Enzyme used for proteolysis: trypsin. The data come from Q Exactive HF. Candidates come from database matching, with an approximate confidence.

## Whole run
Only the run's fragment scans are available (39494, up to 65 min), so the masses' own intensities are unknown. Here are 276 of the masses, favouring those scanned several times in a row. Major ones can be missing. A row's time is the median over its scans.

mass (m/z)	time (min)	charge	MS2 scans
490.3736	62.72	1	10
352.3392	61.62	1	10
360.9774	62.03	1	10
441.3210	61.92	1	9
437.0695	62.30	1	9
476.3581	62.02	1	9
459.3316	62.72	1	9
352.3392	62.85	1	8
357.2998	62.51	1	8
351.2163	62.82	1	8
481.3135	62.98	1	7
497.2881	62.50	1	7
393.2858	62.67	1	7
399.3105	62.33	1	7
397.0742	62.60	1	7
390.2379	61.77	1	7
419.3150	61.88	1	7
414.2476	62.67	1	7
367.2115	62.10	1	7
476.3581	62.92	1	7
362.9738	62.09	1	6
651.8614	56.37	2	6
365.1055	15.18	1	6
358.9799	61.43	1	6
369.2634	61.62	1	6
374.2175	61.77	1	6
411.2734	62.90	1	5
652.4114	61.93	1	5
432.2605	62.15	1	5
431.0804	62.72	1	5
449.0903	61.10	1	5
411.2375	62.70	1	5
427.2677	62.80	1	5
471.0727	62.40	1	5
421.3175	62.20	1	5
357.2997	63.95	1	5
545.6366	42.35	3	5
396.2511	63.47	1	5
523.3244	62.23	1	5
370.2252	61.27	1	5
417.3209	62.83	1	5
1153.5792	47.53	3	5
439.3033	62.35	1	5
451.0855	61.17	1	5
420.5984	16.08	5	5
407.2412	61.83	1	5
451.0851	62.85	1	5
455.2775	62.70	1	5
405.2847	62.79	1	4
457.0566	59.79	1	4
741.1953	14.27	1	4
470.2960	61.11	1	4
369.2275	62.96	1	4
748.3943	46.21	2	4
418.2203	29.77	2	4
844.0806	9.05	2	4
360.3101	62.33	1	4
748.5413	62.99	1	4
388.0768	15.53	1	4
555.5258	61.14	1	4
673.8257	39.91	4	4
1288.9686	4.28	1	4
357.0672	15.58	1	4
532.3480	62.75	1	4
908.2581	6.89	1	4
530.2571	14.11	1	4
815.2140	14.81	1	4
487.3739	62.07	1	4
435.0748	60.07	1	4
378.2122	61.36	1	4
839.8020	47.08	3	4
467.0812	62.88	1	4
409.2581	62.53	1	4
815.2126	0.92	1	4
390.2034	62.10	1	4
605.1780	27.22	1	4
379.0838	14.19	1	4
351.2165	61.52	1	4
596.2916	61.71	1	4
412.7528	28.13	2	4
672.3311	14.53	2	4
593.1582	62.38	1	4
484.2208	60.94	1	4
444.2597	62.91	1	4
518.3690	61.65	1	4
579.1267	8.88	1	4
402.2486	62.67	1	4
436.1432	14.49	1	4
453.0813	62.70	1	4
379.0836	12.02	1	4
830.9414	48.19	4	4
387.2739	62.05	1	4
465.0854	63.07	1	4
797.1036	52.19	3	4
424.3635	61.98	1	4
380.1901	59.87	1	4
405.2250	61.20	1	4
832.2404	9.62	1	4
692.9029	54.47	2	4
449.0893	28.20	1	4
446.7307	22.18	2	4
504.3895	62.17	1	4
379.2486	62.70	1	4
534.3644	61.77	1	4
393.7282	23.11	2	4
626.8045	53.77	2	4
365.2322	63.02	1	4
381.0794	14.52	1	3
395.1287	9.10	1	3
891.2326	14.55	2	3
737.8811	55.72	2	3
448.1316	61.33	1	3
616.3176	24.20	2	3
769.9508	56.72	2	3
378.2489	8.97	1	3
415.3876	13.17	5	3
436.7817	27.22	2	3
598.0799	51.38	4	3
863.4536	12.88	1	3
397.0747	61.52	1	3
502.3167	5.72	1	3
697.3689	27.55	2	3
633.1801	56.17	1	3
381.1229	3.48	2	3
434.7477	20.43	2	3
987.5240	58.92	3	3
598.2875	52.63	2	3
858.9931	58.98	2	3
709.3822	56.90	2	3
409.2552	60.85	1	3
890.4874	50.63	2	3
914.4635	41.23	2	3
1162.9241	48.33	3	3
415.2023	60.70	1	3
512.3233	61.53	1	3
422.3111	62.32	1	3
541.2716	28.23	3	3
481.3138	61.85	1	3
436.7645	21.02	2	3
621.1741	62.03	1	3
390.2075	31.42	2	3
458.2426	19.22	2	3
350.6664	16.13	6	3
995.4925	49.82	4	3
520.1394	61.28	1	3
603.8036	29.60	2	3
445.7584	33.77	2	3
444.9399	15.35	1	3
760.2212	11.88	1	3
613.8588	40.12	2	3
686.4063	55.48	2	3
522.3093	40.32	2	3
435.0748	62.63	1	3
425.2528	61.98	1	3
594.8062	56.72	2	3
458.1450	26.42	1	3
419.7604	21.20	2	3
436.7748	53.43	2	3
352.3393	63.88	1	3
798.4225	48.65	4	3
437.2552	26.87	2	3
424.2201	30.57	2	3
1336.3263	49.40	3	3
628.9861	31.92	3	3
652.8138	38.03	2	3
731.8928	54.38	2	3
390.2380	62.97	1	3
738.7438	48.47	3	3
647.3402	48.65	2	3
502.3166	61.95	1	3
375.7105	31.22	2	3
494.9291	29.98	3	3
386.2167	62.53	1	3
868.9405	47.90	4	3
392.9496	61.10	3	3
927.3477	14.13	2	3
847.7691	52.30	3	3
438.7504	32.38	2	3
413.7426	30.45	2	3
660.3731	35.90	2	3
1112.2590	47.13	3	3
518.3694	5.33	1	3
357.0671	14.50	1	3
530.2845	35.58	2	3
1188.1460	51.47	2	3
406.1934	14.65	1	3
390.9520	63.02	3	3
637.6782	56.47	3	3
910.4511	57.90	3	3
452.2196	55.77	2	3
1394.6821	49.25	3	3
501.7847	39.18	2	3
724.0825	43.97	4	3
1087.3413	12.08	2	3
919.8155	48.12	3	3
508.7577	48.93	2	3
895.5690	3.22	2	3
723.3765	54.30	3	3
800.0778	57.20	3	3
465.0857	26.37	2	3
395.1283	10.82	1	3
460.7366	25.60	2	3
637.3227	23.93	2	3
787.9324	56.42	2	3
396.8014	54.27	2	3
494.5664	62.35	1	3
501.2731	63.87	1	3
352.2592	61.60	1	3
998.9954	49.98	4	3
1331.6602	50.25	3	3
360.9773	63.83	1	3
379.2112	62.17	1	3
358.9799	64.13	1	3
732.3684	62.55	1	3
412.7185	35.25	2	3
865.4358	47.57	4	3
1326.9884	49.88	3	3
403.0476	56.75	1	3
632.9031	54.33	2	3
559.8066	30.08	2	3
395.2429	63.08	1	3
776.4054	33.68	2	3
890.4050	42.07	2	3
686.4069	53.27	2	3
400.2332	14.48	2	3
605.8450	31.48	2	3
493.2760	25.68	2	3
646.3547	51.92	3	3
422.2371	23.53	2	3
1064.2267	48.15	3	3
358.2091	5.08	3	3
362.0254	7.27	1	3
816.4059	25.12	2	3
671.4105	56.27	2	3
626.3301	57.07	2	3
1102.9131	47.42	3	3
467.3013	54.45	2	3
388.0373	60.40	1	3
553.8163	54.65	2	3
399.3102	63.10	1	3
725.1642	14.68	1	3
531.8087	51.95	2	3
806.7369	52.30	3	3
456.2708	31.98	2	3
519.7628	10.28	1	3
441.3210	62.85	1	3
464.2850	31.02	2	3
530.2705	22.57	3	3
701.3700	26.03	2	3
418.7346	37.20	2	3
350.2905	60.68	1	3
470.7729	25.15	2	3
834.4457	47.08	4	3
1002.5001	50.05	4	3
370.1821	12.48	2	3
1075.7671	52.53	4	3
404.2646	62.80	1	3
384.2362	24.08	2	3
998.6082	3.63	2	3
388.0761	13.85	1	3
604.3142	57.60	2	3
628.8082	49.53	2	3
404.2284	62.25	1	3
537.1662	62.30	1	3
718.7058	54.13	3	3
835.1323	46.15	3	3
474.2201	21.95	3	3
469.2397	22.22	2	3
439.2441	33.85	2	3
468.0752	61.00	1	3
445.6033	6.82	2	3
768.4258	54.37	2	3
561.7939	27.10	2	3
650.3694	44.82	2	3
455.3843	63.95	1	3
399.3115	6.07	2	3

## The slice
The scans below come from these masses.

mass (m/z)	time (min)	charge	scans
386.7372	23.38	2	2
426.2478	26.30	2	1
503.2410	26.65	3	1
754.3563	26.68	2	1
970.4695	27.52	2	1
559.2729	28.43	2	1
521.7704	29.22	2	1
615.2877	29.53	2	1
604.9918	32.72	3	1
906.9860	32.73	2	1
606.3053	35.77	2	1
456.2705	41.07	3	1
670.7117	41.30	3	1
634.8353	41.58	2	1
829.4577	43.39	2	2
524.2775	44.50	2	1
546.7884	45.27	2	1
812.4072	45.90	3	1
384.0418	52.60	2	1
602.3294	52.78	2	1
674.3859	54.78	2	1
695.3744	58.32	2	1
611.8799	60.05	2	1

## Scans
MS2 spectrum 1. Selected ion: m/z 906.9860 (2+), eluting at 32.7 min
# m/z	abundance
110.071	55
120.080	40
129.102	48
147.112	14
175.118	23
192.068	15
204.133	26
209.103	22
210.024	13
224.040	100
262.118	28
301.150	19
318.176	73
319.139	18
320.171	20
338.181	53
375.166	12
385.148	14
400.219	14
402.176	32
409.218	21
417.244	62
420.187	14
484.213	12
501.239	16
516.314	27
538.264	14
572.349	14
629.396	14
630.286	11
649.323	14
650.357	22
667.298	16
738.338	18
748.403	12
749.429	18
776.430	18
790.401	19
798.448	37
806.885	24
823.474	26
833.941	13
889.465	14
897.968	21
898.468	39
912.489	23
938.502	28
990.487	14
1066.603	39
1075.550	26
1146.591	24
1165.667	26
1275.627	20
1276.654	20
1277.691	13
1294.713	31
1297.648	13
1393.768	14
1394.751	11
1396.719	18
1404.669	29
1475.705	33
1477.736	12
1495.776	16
Peak assignments: 147.112 [y1]; 204.133 [y2]; 318.176 [y3]; 417.244 [y4]; 516.314 [y5]; 629.396 [y6]; 823.474 [y8]; 938.502 [y9]; 1066.603 [y10]; 1165.667 [y11]; 1294.713 [y12]; 1393.768 [y13]; 776.430 [y15(2+)]; 262.118 [b2]; 319.139 [b3]; 420.187 [b4]; 990.487 [b9]; 1297.648 [b12]; 649.323 [b12(2+)]; 1396.719 [b13]; 1495.776 [b14]; 748.403 [b14(2+)]; 129.102 [y1-H2O]; 301.150 [y3-NH3]; 400.219 [y4-NH3]; 749.429 [y7-NH3]; 1277.691 [y12-NH3]; 402.176 [b4-H2O]; 501.239 [b5-H2O]; 630.286 [b6-H2O]; 897.968 [parent-H2O(2+)]; 898.468 [parent-NH3(2+)]; 110.071 [imm H]; 120.080 [imm F]
Likeliest peptide: FNGTVEVKDGHLVVNGK
Confidence: secure
Lower-ranked matches: -

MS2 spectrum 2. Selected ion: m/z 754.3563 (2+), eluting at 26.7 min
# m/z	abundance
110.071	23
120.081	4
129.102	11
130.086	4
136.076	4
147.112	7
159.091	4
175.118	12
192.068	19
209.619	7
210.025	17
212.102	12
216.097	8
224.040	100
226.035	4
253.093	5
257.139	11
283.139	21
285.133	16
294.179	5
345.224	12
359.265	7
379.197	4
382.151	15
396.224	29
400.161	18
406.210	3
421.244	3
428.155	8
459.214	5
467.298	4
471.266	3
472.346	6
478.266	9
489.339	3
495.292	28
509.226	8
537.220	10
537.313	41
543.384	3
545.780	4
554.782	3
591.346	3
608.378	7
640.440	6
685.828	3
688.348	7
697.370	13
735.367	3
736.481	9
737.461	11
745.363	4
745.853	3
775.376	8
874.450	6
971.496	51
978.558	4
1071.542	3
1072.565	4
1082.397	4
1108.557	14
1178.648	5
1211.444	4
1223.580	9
Peak assignments: 175.118 [y1]; 345.224 [y3]; 688.348 [y6]; 775.376 [y7]; 874.450 [y8]; 971.496 [y9]; 1108.557 [y10]; 554.782 [y10(2+)]; 1223.580 [y11]; 685.828 [y12(2+)]; 285.133 [b2]; 400.161 [b3]; 537.220 [b4]; 459.214 [b8(2+)]; 545.780 [y10-H2O(2+)]; 382.151 [b3-H2O]; 257.139 [a2]; 509.226 [a4]; 110.071 [imm H]; 120.081 [imm F]
Likeliest peptide: HFDHPVSPMDVAR
Confidence: secure
Lower-ranked matches: -

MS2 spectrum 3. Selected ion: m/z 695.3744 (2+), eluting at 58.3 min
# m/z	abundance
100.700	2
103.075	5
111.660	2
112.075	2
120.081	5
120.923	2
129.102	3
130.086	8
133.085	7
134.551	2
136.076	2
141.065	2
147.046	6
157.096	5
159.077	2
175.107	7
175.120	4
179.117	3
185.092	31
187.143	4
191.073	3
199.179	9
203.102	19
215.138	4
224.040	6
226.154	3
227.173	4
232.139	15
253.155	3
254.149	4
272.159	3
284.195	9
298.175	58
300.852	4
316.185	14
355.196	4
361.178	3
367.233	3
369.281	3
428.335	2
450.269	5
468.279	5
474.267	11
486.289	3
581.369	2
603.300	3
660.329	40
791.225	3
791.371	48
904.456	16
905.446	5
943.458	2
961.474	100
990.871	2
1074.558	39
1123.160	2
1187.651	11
Peak assignments: 175.120 [y1]; 232.139 [y2]; 361.178 [y3]; 474.267 [y4]; 603.300 [y5]; 660.329 [y6]; 791.371 [y7]; 904.456 [y8]; 961.474 [y9]; 1074.558 [y10]; 1187.651 [y11]; 203.102 [b2]; 316.185 [b3]; 486.289 [b5]; 943.458 [y9-H2O]; 185.092 [b2-H2O]; 298.175 [b3-H2O]; 468.279 [b5-H2O]; 581.369 [b6-H2O]; 175.107 [a2]; 187.143 [int. TL-CO]; 199.179 [int. LL-CO]; 215.138 [int. TL]; 227.173 [int. LL]; 284.195 [int. LLG]
Likeliest peptide: TTLLGLMGELEGR
Confidence: secure
Lower-ranked matches: -

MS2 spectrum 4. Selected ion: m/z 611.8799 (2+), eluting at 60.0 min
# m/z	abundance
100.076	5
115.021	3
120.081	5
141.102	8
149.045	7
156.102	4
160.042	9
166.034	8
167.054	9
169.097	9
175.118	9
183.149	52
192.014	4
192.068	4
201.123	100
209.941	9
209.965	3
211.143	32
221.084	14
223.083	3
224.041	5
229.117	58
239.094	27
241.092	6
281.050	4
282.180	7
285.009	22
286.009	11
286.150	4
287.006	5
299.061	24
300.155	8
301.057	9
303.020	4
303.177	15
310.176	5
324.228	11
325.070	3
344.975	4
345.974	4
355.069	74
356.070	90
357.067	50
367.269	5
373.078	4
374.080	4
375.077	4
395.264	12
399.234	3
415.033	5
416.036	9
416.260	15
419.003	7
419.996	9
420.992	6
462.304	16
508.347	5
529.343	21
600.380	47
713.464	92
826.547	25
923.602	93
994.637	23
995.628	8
Peak assignments: 175.118 [y1]; 303.177 [y3]; 416.260 [y4]; 529.343 [y5]; 600.380 [y6]; 713.464 [y7]; 826.547 [y8]; 923.602 [y9]; 462.304 [y9(2+)]; 994.637 [y10]; 229.117 [b2]; 300.155 [b3]; 286.150 [y3-NH3]; 399.234 [y4-NH3]; 201.123 [a2]; 141.102 [int. AP-CO]; 169.097 [int. AP]; 183.149 [int. PI-CO]; 211.143 [int. PI]; 282.180 [int. IAP]; 324.228 [int. PIL]; 395.264 [int. IAPI]; 508.347 [int. PILAL]
Likeliest peptide: DIAPILALLGAR
Confidence: secure
Lower-ranked matches: -

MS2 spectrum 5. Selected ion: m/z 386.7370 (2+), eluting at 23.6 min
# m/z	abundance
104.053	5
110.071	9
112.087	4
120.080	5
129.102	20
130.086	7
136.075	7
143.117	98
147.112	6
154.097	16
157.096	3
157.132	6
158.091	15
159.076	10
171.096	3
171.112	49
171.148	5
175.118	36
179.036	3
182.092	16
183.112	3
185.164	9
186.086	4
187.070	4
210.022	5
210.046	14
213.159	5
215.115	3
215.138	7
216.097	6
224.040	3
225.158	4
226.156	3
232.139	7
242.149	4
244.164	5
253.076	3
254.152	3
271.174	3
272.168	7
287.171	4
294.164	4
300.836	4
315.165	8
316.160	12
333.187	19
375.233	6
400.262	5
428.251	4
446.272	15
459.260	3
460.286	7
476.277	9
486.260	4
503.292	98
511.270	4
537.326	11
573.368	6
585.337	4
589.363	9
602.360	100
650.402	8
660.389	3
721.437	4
Peak assignments: 175.118 [y1]; 232.139 [y2]; 333.187 [y3]; 446.272 [y4]; 503.292 [y5]; 602.360 [y6]; 171.112 [b2]; 158.091 [y1-NH3]; 215.115 [y2-NH3]; 316.160 [y3-NH3]; 486.260 [y5-NH3]; 585.337 [y6-NH3]; 143.117 [a2]; 129.102 [int. VG-CO]; 157.096 [int. VG]; 159.076 [int. TG]; 215.138 [int. IT]; 112.087 [imm R-NH3]
Likeliest peptide: AVVGITGR
Confidence: secure
Lower-ranked matches: -

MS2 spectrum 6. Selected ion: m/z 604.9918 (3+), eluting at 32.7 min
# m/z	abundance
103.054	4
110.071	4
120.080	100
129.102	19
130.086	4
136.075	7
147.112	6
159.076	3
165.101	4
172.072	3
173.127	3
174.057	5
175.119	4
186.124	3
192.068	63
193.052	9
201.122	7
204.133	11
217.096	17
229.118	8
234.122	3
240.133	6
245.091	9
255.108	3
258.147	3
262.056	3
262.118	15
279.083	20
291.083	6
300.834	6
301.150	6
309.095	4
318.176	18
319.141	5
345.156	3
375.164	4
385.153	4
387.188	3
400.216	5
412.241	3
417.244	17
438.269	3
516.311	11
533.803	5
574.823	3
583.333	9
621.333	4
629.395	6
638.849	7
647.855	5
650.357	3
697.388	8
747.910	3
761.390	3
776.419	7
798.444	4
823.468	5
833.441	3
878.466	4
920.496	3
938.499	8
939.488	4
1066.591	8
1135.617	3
Same neutral mass as scan 1, in a different charge state and at about the same time. Shared peaks include scan 1's y3, y4, y5, y6, y8, y9, y10 and y15(2+).
Peak assignments: 147.112 [y1]; 204.133 [y2]; 318.176 [y3]; 417.244 [y4]; 516.311 [y5]; 629.395 [y6]; 823.468 [y8]; 412.241 [y8(2+)]; 938.499 [y9]; 1066.591 [y10]; 533.803 [y10(2+)]; 583.333 [y11(2+)]; 647.855 [y12(2+)]; 697.388 [y13(2+)]; 747.910 [y14(2+)]; 776.419 [y15(2+)]; 833.441 [y16(2+)]; 262.118 [b2]; 319.141 [b3]; 129.102 [y1-H2O]; 130.086 [y1-NH3]; 186.124 [y2-H2O]; 301.150 [y3-NH3]; 400.216 [y4-NH3]; 920.496 [y9-H2O]; 574.823 [y11-NH3(2+)]; 638.849 [y12-H2O(2+)]; 245.091 [b2-NH3]; 234.122 [a2]; 159.076 [int. GT]; 172.072 [int. NG]; 173.127 [int. TV-CO]; 201.122 [int. TV]; 229.118 [int. VE]; 387.188 [int. GTVE]; 110.071 [imm H]; 120.080 [imm F]
Likeliest peptide: FNGTVEVKDGHLVVNGK
Confidence: secure
Lower-ranked matches: -

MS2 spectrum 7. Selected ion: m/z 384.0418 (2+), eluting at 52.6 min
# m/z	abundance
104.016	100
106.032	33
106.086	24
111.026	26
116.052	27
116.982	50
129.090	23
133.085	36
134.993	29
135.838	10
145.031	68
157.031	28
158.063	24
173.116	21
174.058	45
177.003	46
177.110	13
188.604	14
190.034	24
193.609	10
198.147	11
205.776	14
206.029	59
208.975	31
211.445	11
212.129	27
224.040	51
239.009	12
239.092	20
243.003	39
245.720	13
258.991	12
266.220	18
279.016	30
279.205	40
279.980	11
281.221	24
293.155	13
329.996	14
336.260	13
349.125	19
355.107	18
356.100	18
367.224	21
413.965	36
Peak assignments: -
Likeliest peptide: no peptide assigned

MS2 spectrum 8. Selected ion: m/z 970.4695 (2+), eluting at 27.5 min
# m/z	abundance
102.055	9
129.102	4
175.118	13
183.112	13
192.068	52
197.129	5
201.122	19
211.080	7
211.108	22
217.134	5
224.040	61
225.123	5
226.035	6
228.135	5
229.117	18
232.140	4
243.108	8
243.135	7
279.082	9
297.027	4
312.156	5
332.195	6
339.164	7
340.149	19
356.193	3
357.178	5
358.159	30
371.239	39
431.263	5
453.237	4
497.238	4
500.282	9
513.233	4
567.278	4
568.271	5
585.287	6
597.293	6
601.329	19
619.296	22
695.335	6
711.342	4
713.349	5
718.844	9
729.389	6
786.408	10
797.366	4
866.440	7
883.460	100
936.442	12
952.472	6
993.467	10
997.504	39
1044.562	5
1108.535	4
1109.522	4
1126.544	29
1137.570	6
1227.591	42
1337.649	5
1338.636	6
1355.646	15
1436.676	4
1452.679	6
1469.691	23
Peak assignments: 175.118 [y1]; 371.239 [y3]; 500.282 [y4]; 601.329 [y5]; 729.389 [y6]; 786.408 [y7]; 883.460 [y8]; 997.504 [y9]; 1126.544 [y10]; 1227.591 [y11]; 1355.646 [y12]; 1469.691 [y13]; 229.117 [b2]; 358.159 [b3]; 585.287 [b5]; 713.349 [b6]; 866.440 [y8-NH3]; 1108.535 [y10-H2O]; 1109.522 [y10-NH3]; 1337.649 [y12-H2O]; 1338.636 [y12-NH3]; 1452.679 [y13-NH3]; 211.108 [b2-H2O]; 340.149 [b3-H2O]; 453.237 [b4-H2O]; 567.278 [b5-H2O]; 695.335 [b6-H2O]; 797.366 [b7-NH3]; 102.055 [a1]; 201.122 [a2]; 197.129 [int. PV]; 225.123 [int. EL-H2O]; 228.135 [int. LN]; 243.108 [int. NQ]; 243.135 [int. EL]; 339.164 [int. ELN-H2O]; 356.193 [int. LNQ]; 357.178 [int. ELN]
Likeliest peptide: EVELNQTENPGQTEPVR
Confidence: secure
Lower-ranked matches: -

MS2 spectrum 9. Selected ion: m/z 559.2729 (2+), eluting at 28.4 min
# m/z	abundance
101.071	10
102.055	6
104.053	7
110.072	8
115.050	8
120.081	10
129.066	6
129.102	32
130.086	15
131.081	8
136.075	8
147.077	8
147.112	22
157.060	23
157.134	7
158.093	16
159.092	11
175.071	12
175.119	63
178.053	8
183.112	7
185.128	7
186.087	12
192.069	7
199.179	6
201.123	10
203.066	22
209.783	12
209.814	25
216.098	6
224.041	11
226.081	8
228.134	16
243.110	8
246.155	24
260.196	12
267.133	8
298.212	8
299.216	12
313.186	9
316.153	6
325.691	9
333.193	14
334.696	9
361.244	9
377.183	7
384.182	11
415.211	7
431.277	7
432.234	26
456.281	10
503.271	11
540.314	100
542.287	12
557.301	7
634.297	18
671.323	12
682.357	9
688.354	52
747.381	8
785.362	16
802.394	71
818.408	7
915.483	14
Peak assignments: 175.119 [y1]; 246.155 [y2]; 432.234 [y3]; 503.271 [y4]; 688.354 [y6]; 802.394 [y7]; 915.483 [y8]; 203.066 [b2]; 316.153 [b3]; 158.093 [y1-NH3]; 415.211 [y3-NH3]; 671.323 [y6-NH3]; 785.362 [y7-NH3]; 175.071 [a2]; 101.071 [imm Q]; 159.092 [imm W]
Likeliest peptide: SDLNQGAWAR
Confidence: secure
Lower-ranked matches: -

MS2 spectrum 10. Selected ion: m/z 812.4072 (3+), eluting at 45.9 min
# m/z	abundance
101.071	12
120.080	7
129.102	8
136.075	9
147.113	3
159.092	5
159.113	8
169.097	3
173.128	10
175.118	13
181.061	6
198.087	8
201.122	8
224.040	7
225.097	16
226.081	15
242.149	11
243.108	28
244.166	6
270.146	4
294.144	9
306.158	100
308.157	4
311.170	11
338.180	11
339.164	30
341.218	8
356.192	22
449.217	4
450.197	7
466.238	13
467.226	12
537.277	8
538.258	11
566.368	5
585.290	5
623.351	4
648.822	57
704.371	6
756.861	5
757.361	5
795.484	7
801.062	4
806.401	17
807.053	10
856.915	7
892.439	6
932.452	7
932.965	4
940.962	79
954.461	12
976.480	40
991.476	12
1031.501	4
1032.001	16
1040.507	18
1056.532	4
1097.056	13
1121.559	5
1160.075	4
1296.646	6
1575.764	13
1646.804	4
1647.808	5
Peak assignments: 175.118 [y1]; 306.158 [y2]; 954.461 [y7]; 1296.646 [y9]; 648.822 [y9(2+)]; 756.861 [y11(2+)]; 806.401 [y12(2+)]; 856.915 [y13(2+)]; 892.439 [y14(2+)]; 940.962 [y15(2+)]; 976.480 [y16(2+)]; 1040.507 [y17(2+)]; 1097.056 [y18(2+)]; 243.108 [b2]; 356.192 [b3]; 932.452 [y15-NH3(2+)]; 1031.501 [y17-H2O(2+)]; 1032.001 [y17-NH3(2+)]; 225.097 [b2-H2O]; 226.081 [b2-NH3]; 338.180 [b3-H2O]; 339.164 [b3-NH3]; 466.238 [b4-H2O]; 467.226 [b4-NH3]; 537.277 [b5-H2O]; 538.258 [b5-NH3]; 1121.559 [b11-H2O]; 1056.532 [b18-H2O(2+)]; 101.071 [a1]; 169.097 [int. AP]; 173.128 [int. TV-CO]; 201.122 [int. TV]; 242.149 [int. LQ]; 270.146 [int. PAT]; 585.290 [int. PATVTD]; 159.092 [imm W]; 757.361 [y11(2+) 13C]
Likeliest peptide: QNLQAPATVTDWRPWLHDMR
Confidence: secure
Lower-ranked matches: -

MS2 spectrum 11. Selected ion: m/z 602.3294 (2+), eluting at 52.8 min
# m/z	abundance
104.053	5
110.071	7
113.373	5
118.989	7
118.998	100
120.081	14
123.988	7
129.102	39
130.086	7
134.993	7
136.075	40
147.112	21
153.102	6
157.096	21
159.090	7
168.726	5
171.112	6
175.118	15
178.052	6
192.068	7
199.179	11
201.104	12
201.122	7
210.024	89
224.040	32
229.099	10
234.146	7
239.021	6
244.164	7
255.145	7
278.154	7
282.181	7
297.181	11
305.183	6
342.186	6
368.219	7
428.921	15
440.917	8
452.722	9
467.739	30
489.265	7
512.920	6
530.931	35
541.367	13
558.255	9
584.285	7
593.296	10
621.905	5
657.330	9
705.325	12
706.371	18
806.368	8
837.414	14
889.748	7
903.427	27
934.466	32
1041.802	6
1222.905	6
Peak assignments: 147.112 [y1]; 278.154 [y2]; 593.296 [y5]; 706.371 [y6]; 837.414 [y7]; 934.466 [y8]; 467.739 [y8(2+)]; 157.096 [b2]; 130.086 [y1-NH3]; 129.102 [a2]; 558.255 [int. PMLSE]; 104.053 [imm M]
Likeliest peptide: GVLPMLSEVMK
Confidence: probable
Lower-ranked matches: -

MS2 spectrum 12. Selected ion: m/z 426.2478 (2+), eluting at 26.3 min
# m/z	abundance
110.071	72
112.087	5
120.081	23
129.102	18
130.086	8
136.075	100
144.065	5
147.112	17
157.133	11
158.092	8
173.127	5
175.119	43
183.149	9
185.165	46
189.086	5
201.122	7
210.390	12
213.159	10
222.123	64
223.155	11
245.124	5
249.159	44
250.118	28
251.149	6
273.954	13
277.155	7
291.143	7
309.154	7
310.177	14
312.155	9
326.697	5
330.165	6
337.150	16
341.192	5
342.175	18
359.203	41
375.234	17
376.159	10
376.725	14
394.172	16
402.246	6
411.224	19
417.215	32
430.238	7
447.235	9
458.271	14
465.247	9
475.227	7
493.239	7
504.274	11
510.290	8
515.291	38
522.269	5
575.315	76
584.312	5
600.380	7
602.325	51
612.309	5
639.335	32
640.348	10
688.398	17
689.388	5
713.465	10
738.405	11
Peak assignments: 147.112 [y1]; 310.177 [y2]; 411.224 [y3]; 510.290 [y4]; 639.335 [y5]; 738.405 [y6]; 213.159 [b2]; 129.102 [y1-H2O]; 130.086 [y1-NH3]; 185.165 [a2]; 312.155 [int. EVT-H2O]; 330.165 [int. EVT]; 136.075 [imm Y]
Likeliest peptide: LVEVTYK
Confidence: secure
Lower-ranked matches: -

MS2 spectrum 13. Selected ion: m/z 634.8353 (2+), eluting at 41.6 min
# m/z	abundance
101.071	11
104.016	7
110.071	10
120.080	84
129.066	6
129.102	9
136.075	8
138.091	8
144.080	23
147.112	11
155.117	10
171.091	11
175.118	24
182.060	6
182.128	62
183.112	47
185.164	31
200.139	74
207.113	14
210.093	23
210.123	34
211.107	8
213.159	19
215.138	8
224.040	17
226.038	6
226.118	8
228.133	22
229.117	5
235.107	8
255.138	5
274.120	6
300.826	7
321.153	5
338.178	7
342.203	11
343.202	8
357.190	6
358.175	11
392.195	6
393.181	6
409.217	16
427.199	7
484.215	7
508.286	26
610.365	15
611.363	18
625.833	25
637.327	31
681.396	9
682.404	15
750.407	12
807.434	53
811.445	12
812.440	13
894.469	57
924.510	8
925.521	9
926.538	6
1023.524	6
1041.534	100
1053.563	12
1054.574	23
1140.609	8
Peak assignments: 175.118 [y1]; 338.178 [y2]; 409.217 [y3]; 508.286 [y4]; 637.327 [y5]; 750.407 [y6]; 807.434 [y7]; 894.469 [y8]; 1041.534 [y9]; 1140.609 [y10]; 228.133 [b2]; 321.153 [y2-NH3]; 392.195 [y3-NH3]; 1023.524 [y9-H2O]; 210.123 [b2-H2O]; 211.107 [b2-NH3]; 357.190 [b3-H2O]; 358.175 [b3-NH3]; 101.071 [a1]; 200.139 [a2]; 625.833 [parent-H2O(2+)]; 207.113 [int. FS-CO]; 229.117 [int. EV]; 235.107 [int. FS]; 342.203 [int. LEV]; 120.080 [imm F]; 136.075 [imm Y]
Likeliest peptide: QVFSGLEVAYR
Confidence: secure
Lower-ranked matches: -

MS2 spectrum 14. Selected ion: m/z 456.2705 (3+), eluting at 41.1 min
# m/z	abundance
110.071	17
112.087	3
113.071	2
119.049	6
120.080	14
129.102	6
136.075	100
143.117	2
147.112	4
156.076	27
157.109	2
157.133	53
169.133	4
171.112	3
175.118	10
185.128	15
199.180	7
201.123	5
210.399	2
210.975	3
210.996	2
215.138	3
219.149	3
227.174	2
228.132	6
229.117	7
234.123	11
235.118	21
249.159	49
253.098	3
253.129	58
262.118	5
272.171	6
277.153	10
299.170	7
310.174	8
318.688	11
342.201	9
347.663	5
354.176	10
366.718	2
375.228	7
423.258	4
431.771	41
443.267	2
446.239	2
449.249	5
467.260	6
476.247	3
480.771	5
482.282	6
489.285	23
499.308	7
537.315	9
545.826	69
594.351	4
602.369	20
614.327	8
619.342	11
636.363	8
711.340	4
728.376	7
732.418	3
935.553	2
Peak assignments: 175.118 [y1]; 272.171 [y2]; 499.308 [y4]; 636.363 [y5]; 318.688 [y5(2+)]; 375.228 [y6(2+)]; 431.771 [y7(2+)]; 489.285 [y8(2+)]; 545.826 [y9(2+)]; 602.369 [y10(2+)]; 277.153 [b2]; 157.109 [y1-H2O]; 482.282 [y4-NH3]; 619.342 [y5-NH3]; 310.174 [y5-NH3(2+)]; 732.418 [y6-NH3]; 366.718 [y6-NH3(2+)]; 423.258 [y7-NH3(2+)]; 480.771 [y8-NH3(2+)]; 537.315 [y9-NH3(2+)]; 249.159 [a2]; 199.180 [int. LL-CO]; 201.123 [int. LD-CO]; 227.174 [int. LL]; 229.117 [int. LD]; 342.201 [int. LLD]; 110.071 [imm H]; 112.087 [imm R-NH3]; 136.075 [imm Y]
Likeliest peptide: YLLDLLHARPR
Confidence: secure
Lower-ranked matches: -

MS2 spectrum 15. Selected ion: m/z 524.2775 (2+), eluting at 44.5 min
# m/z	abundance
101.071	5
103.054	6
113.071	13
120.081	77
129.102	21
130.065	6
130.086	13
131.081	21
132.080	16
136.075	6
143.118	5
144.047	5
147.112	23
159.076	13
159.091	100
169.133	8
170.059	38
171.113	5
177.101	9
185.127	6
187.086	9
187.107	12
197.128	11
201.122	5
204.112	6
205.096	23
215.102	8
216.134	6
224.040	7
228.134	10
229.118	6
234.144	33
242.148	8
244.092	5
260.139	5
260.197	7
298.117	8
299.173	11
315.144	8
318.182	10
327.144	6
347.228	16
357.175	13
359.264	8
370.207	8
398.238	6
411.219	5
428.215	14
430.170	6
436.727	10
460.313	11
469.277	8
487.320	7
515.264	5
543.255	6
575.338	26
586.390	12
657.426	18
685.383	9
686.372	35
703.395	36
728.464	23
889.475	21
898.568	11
Peak assignments: 147.112 [y1]; 234.144 [y2]; 347.228 [y3]; 460.313 [y4]; 575.338 [y5]; 703.395 [y6]; 889.475 [y7]; 159.076 [b2]; 129.102 [y1-H2O]; 130.086 [y1-NH3]; 216.134 [y2-H2O]; 685.383 [y6-H2O]; 686.372 [y6-NH3]; 436.727 [y7-NH3(2+)]; 327.144 [b3-H2O]; 131.081 [a2]; 201.122 [int. LS]; 229.118 [int. DL]; 244.092 [int. QD]; 315.144 [int. WQ]; 357.175 [int. QDL]; 430.170 [int. WQD]; 543.255 [int. WQDL]; 101.071 [imm Q]; 159.091 [imm W]
Likeliest peptide: GTWQDLLSK
Confidence: secure
Lower-ranked matches: -

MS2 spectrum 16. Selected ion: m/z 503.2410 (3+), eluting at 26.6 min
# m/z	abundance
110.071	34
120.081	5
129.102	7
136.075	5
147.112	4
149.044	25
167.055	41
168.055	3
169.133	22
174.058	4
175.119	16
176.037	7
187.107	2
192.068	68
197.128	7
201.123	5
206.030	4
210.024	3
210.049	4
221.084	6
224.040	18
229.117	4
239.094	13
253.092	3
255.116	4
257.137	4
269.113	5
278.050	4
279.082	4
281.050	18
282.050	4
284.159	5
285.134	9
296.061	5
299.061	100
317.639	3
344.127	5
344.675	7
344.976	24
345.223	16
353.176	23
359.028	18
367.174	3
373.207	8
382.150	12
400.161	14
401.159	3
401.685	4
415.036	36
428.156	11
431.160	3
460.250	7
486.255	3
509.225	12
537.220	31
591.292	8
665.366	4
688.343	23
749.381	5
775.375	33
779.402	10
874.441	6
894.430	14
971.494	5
Same neutral mass as scan 2, in a different charge state and at about the same time. Recurring here: scan 2's b3, b4, y1, y3, y6, y7, y8 and y9.
Peak assignments: 175.119 [y1]; 345.223 [y3]; 460.250 [y4]; 591.292 [y5]; 688.343 [y6]; 344.675 [y6(2+)]; 775.375 [y7]; 874.441 [y8]; 971.494 [y9]; 486.255 [y9(2+)]; 285.134 [b2]; 400.161 [b3]; 537.220 [b4]; 269.113 [b4(2+)]; 317.639 [b5(2+)]; 367.174 [b6(2+)]; 382.150 [b3-H2O]; 401.685 [b7-H2O(2+)]; 257.137 [a2]; 509.225 [a4]; 284.159 [int. PVS]; 344.127 [int. PMD]; 431.160 [int. SPMD]; 110.071 [imm H]; 120.081 [imm F]
Likeliest peptide: HFDHPVSPMDVAR
Confidence: secure
Lower-ranked matches: -

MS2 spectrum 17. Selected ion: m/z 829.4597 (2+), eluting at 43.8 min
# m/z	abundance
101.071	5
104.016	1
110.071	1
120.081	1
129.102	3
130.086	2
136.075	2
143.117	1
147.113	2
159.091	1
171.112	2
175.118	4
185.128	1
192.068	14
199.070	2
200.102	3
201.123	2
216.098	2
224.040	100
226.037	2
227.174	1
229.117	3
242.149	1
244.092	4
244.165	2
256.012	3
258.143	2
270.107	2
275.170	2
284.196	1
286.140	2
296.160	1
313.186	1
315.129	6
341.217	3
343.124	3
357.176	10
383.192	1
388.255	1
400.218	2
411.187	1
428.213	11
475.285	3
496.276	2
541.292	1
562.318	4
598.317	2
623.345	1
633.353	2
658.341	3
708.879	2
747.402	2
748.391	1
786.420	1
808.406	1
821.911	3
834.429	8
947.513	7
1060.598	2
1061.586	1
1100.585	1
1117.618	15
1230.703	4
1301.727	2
Peak assignments: 147.113 [y1]; 275.170 [y2]; 388.255 [y3]; 475.285 [y4]; 562.318 [y5]; 633.353 [y6]; 747.402 [y7]; 834.429 [y8]; 947.513 [y9]; 1060.598 [y10]; 1117.618 [y11]; 1230.703 [y12]; 1301.727 [y13]; 229.117 [b2]; 357.176 [b3]; 428.213 [b4]; 541.292 [b5]; 598.317 [b6]; 129.102 [y1-H2O]; 130.086 [y1-NH3]; 258.143 [y2-NH3]; 1100.585 [y11-NH3]; 411.187 [b4-NH3]; 201.123 [a2]; 400.218 [a4]; 242.149 [int. AIG]; 284.196 [int. IGL]; 313.186 [int. QAI]; 315.129 [int. DQA]; 101.071 [imm Q]
Likeliest peptide: LDQAIGLLSNASSLQK
Confidence: secure
Lower-ranked matches: -

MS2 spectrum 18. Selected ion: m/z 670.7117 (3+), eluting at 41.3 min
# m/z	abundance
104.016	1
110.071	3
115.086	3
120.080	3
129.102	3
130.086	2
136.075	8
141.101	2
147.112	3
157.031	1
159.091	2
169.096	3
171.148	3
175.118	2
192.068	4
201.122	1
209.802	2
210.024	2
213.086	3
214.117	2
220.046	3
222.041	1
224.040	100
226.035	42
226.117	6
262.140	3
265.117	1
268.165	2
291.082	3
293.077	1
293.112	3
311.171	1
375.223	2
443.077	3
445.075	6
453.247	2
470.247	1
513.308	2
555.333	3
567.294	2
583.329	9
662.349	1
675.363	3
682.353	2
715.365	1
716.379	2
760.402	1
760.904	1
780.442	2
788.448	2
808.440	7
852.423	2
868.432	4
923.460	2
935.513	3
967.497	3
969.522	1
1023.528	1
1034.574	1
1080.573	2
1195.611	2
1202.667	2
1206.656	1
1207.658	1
Peak assignments: 147.112 [y1]; 675.363 [y6]; 788.448 [y7]; 935.513 [y8]; 1034.574 [y9]; 1202.667 [y11]; 470.247 [b5]; 583.329 [b6]; 808.440 [b8]; 453.247 [b9(2+)]; 129.102 [y1-H2O]; 130.086 [y1-NH3]; 555.333 [a6]; 780.442 [a8]; 120.080 [imm F]
Likeliest peptide: RQAGGLPQPAVFITAEQVK
Confidence: probable
Lower-ranked matches: -
Apparently also in the isolation window: YPDISPVNVVAHSDIAPGR, 3+, precursor 669.68. Ions: 175.118 [y1]; 513.308 [y5]; 715.365 [y7]; 852.423 [y8]; 923.460 [y9]

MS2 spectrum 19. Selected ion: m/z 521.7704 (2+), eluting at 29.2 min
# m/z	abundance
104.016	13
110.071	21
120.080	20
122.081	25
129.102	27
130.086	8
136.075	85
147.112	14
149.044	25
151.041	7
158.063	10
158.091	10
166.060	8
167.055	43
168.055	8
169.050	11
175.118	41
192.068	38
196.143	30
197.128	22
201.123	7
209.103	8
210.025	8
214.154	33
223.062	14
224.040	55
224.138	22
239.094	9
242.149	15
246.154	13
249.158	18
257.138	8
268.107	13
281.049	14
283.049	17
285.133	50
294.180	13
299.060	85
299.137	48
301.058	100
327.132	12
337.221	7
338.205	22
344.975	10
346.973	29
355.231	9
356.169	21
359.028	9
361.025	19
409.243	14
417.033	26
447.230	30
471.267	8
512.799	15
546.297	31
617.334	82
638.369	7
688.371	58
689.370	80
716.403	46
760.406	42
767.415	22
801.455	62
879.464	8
Peak assignments: 175.118 [y1]; 246.154 [y2]; 617.334 [y6]; 716.403 [y7]; 879.464 [y8]; 327.132 [b2]; 158.091 [y1-NH3]; 299.137 [a2]; 136.075 [imm Y]
Likeliest peptide: YYVGSLNAR
Confidence: secure
Lower-ranked matches: -
Apparently also in the isolation window: QLLAAVGQSR, 2+, precursor 521.80. Ions: 242.149 [b2]; 355.231 [b3]; 447.230 [y4]; 546.297 [y5]; 688.371 [y7]; 801.455 [y8]

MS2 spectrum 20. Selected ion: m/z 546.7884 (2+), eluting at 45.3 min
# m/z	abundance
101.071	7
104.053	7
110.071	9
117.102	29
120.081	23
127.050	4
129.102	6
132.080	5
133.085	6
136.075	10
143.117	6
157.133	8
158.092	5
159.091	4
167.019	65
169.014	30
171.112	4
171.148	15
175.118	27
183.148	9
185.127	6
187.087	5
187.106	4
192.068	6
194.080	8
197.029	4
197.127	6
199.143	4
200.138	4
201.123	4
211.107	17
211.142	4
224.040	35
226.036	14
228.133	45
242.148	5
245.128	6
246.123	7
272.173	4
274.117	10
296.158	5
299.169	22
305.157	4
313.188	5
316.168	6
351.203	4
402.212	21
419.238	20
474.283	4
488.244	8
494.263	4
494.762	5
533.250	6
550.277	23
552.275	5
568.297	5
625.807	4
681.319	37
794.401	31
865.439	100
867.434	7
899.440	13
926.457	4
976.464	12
Peak assignments: 175.118 [y1]; 419.238 [y3]; 550.277 [y4]; 681.319 [y5]; 794.401 [y6]; 865.439 [y7]; 228.133 [b2]; 299.169 [b3]; 158.092 [y1-NH3]; 305.157 [y2-NH3]; 402.212 [y3-NH3]; 533.250 [y4-NH3]; 976.464 [y8-NH3]; 211.107 [b2-NH3]; 200.138 [a2]; 157.133 [int. AL-CO]; 185.127 [int. AL]; 245.128 [int. LM]; 316.168 [int. ALM]; 101.071 [imm Q]; 104.053 [imm M]; 120.081 [imm F]
Likeliest peptide: VQALMMPFR
Confidence: secure
Lower-ranked matches: -

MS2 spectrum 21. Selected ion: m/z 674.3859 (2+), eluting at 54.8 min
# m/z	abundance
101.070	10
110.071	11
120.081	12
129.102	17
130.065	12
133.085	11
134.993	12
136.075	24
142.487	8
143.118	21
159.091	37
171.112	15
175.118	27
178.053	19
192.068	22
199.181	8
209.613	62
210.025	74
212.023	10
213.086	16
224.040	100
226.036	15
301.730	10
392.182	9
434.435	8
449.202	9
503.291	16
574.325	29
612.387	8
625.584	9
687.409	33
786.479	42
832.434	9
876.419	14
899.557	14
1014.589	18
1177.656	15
Peak assignments: 175.118 [y1]; 503.291 [y4]; 574.325 [y5]; 687.409 [y6]; 786.479 [y7]; 899.557 [y8]; 1014.589 [y9]; 1177.656 [y10]; 171.112 [b2]; 449.202 [b4]; 143.118 [a2]; 392.182 [int. YDI]; 101.070 [imm Q]; 136.075 [imm Y]
Likeliest peptide: AVYDIVLASLQR
Confidence: secure
Lower-ranked matches: -

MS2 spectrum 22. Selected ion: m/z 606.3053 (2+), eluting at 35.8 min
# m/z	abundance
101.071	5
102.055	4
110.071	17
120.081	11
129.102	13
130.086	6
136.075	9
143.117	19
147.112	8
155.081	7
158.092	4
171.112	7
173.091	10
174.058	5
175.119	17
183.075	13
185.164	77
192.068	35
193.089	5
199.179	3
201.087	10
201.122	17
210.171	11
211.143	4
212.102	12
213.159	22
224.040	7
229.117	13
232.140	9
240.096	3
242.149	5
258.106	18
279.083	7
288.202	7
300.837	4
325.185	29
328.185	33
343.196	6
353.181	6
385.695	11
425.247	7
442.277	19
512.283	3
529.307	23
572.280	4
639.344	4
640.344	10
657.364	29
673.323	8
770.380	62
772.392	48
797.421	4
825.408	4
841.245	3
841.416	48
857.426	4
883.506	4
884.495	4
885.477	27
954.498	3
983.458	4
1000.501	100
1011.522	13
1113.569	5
Peak assignments: 175.119 [y1]; 572.280 [y4]; 673.323 [y5]; 770.380 [y6]; 385.695 [y6(2+)]; 841.416 [y7]; 954.498 [y8]; 1011.522 [y9]; 201.087 [b2]; 258.106 [b3]; 158.092 [y1-NH3]; 183.075 [b2-H2O]; 240.096 [b3-H2O]; 353.181 [b4-H2O]; 102.055 [a1]; 173.091 [a2]; 242.149 [int. AGI]; 120.081 [imm F]; 136.075 [imm Y]
Likeliest peptide: EAGIAPTSFYR
Confidence: secure
Lower-ranked matches: -
Apparently also in the isolation window: VIDIDQSPIGR, 2+, precursor 606.83. Ions: 213.159 [b2]; 232.140 [y2]; 328.185 [b3]; 442.277 [y4]; 529.307 [y5]; 657.364 [y6]; 772.392 [y7]; 885.477 [y8]; 1000.501 [y9]

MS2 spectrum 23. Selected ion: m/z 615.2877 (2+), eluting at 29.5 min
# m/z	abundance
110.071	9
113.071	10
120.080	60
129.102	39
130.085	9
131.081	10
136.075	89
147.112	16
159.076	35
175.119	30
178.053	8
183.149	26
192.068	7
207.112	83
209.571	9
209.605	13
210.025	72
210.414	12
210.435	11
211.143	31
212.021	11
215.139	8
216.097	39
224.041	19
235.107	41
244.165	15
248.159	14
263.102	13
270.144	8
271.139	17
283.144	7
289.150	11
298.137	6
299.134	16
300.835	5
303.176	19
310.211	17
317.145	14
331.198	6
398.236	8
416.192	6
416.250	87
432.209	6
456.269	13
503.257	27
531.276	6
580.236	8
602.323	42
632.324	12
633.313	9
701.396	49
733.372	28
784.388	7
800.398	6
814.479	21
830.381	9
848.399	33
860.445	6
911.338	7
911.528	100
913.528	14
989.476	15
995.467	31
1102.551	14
Peak assignments: 147.112 [y1]; 248.159 [y2]; 416.250 [y4]; 531.276 [y5]; 632.324 [y6]; 733.372 [y7]; 848.399 [y8]; 995.467 [y9]; 235.107 [b2]; 129.102 [y1-H2O]; 130.085 [y1-NH3]; 398.236 [y4-H2O]; 830.381 [y8-H2O]; 416.192 [y8-NH3(2+)]; 580.236 [b5-H2O]; 207.112 [a2]; 270.144 [int. PAT]; 120.080 [imm F]; 136.075 [imm Y]
Likeliest peptide: AYFDTTDPATK
Confidence: secure
Lower-ranked matches: -
Apparently also in the isolation window: TGGTPLVVAEGAR, 2+, precursor 614.34. Ions: 159.076 [b2]; 175.119 [y1]; 216.097 [b3]; 303.176 [y3]; 317.145 [b4]; 503.257 [y5]; 602.323 [y6]; 701.396 [y7]; 814.479 [y8]; 911.528 [y9]

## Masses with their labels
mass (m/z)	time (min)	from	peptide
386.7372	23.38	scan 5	AVVGITGR
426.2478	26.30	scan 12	LVEVTYK
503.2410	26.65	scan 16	HFDHPVSPMDVAR
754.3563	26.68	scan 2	HFDHPVSPMDVAR
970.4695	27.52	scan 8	EVELNQTENPGQTEPVR
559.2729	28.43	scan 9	SDLNQGAWAR
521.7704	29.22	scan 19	YYVGSLNAR
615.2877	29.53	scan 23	AYFDTTDPATK
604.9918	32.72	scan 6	FNGTVEVKDGHLVVNGK
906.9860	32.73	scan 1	FNGTVEVKDGHLVVNGK
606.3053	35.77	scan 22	EAGIAPTSFYR
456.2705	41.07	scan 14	YLLDLLHARPR
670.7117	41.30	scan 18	RQAGGLPQPAVFITAEQVK
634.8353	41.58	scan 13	QVFSGLEVAYR
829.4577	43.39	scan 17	LDQAIGLLSNASSLQK
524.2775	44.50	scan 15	GTWQDLLSK
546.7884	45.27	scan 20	VQALMMPFR
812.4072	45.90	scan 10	QNLQAPATVTDWRPWLHDMR
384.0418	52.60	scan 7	unknown
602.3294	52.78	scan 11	GVLPMLSEVMK
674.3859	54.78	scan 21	AVYDIVLASLQR
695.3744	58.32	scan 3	TTLLGLMGELEGR
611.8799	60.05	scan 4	DIAPILALLGAR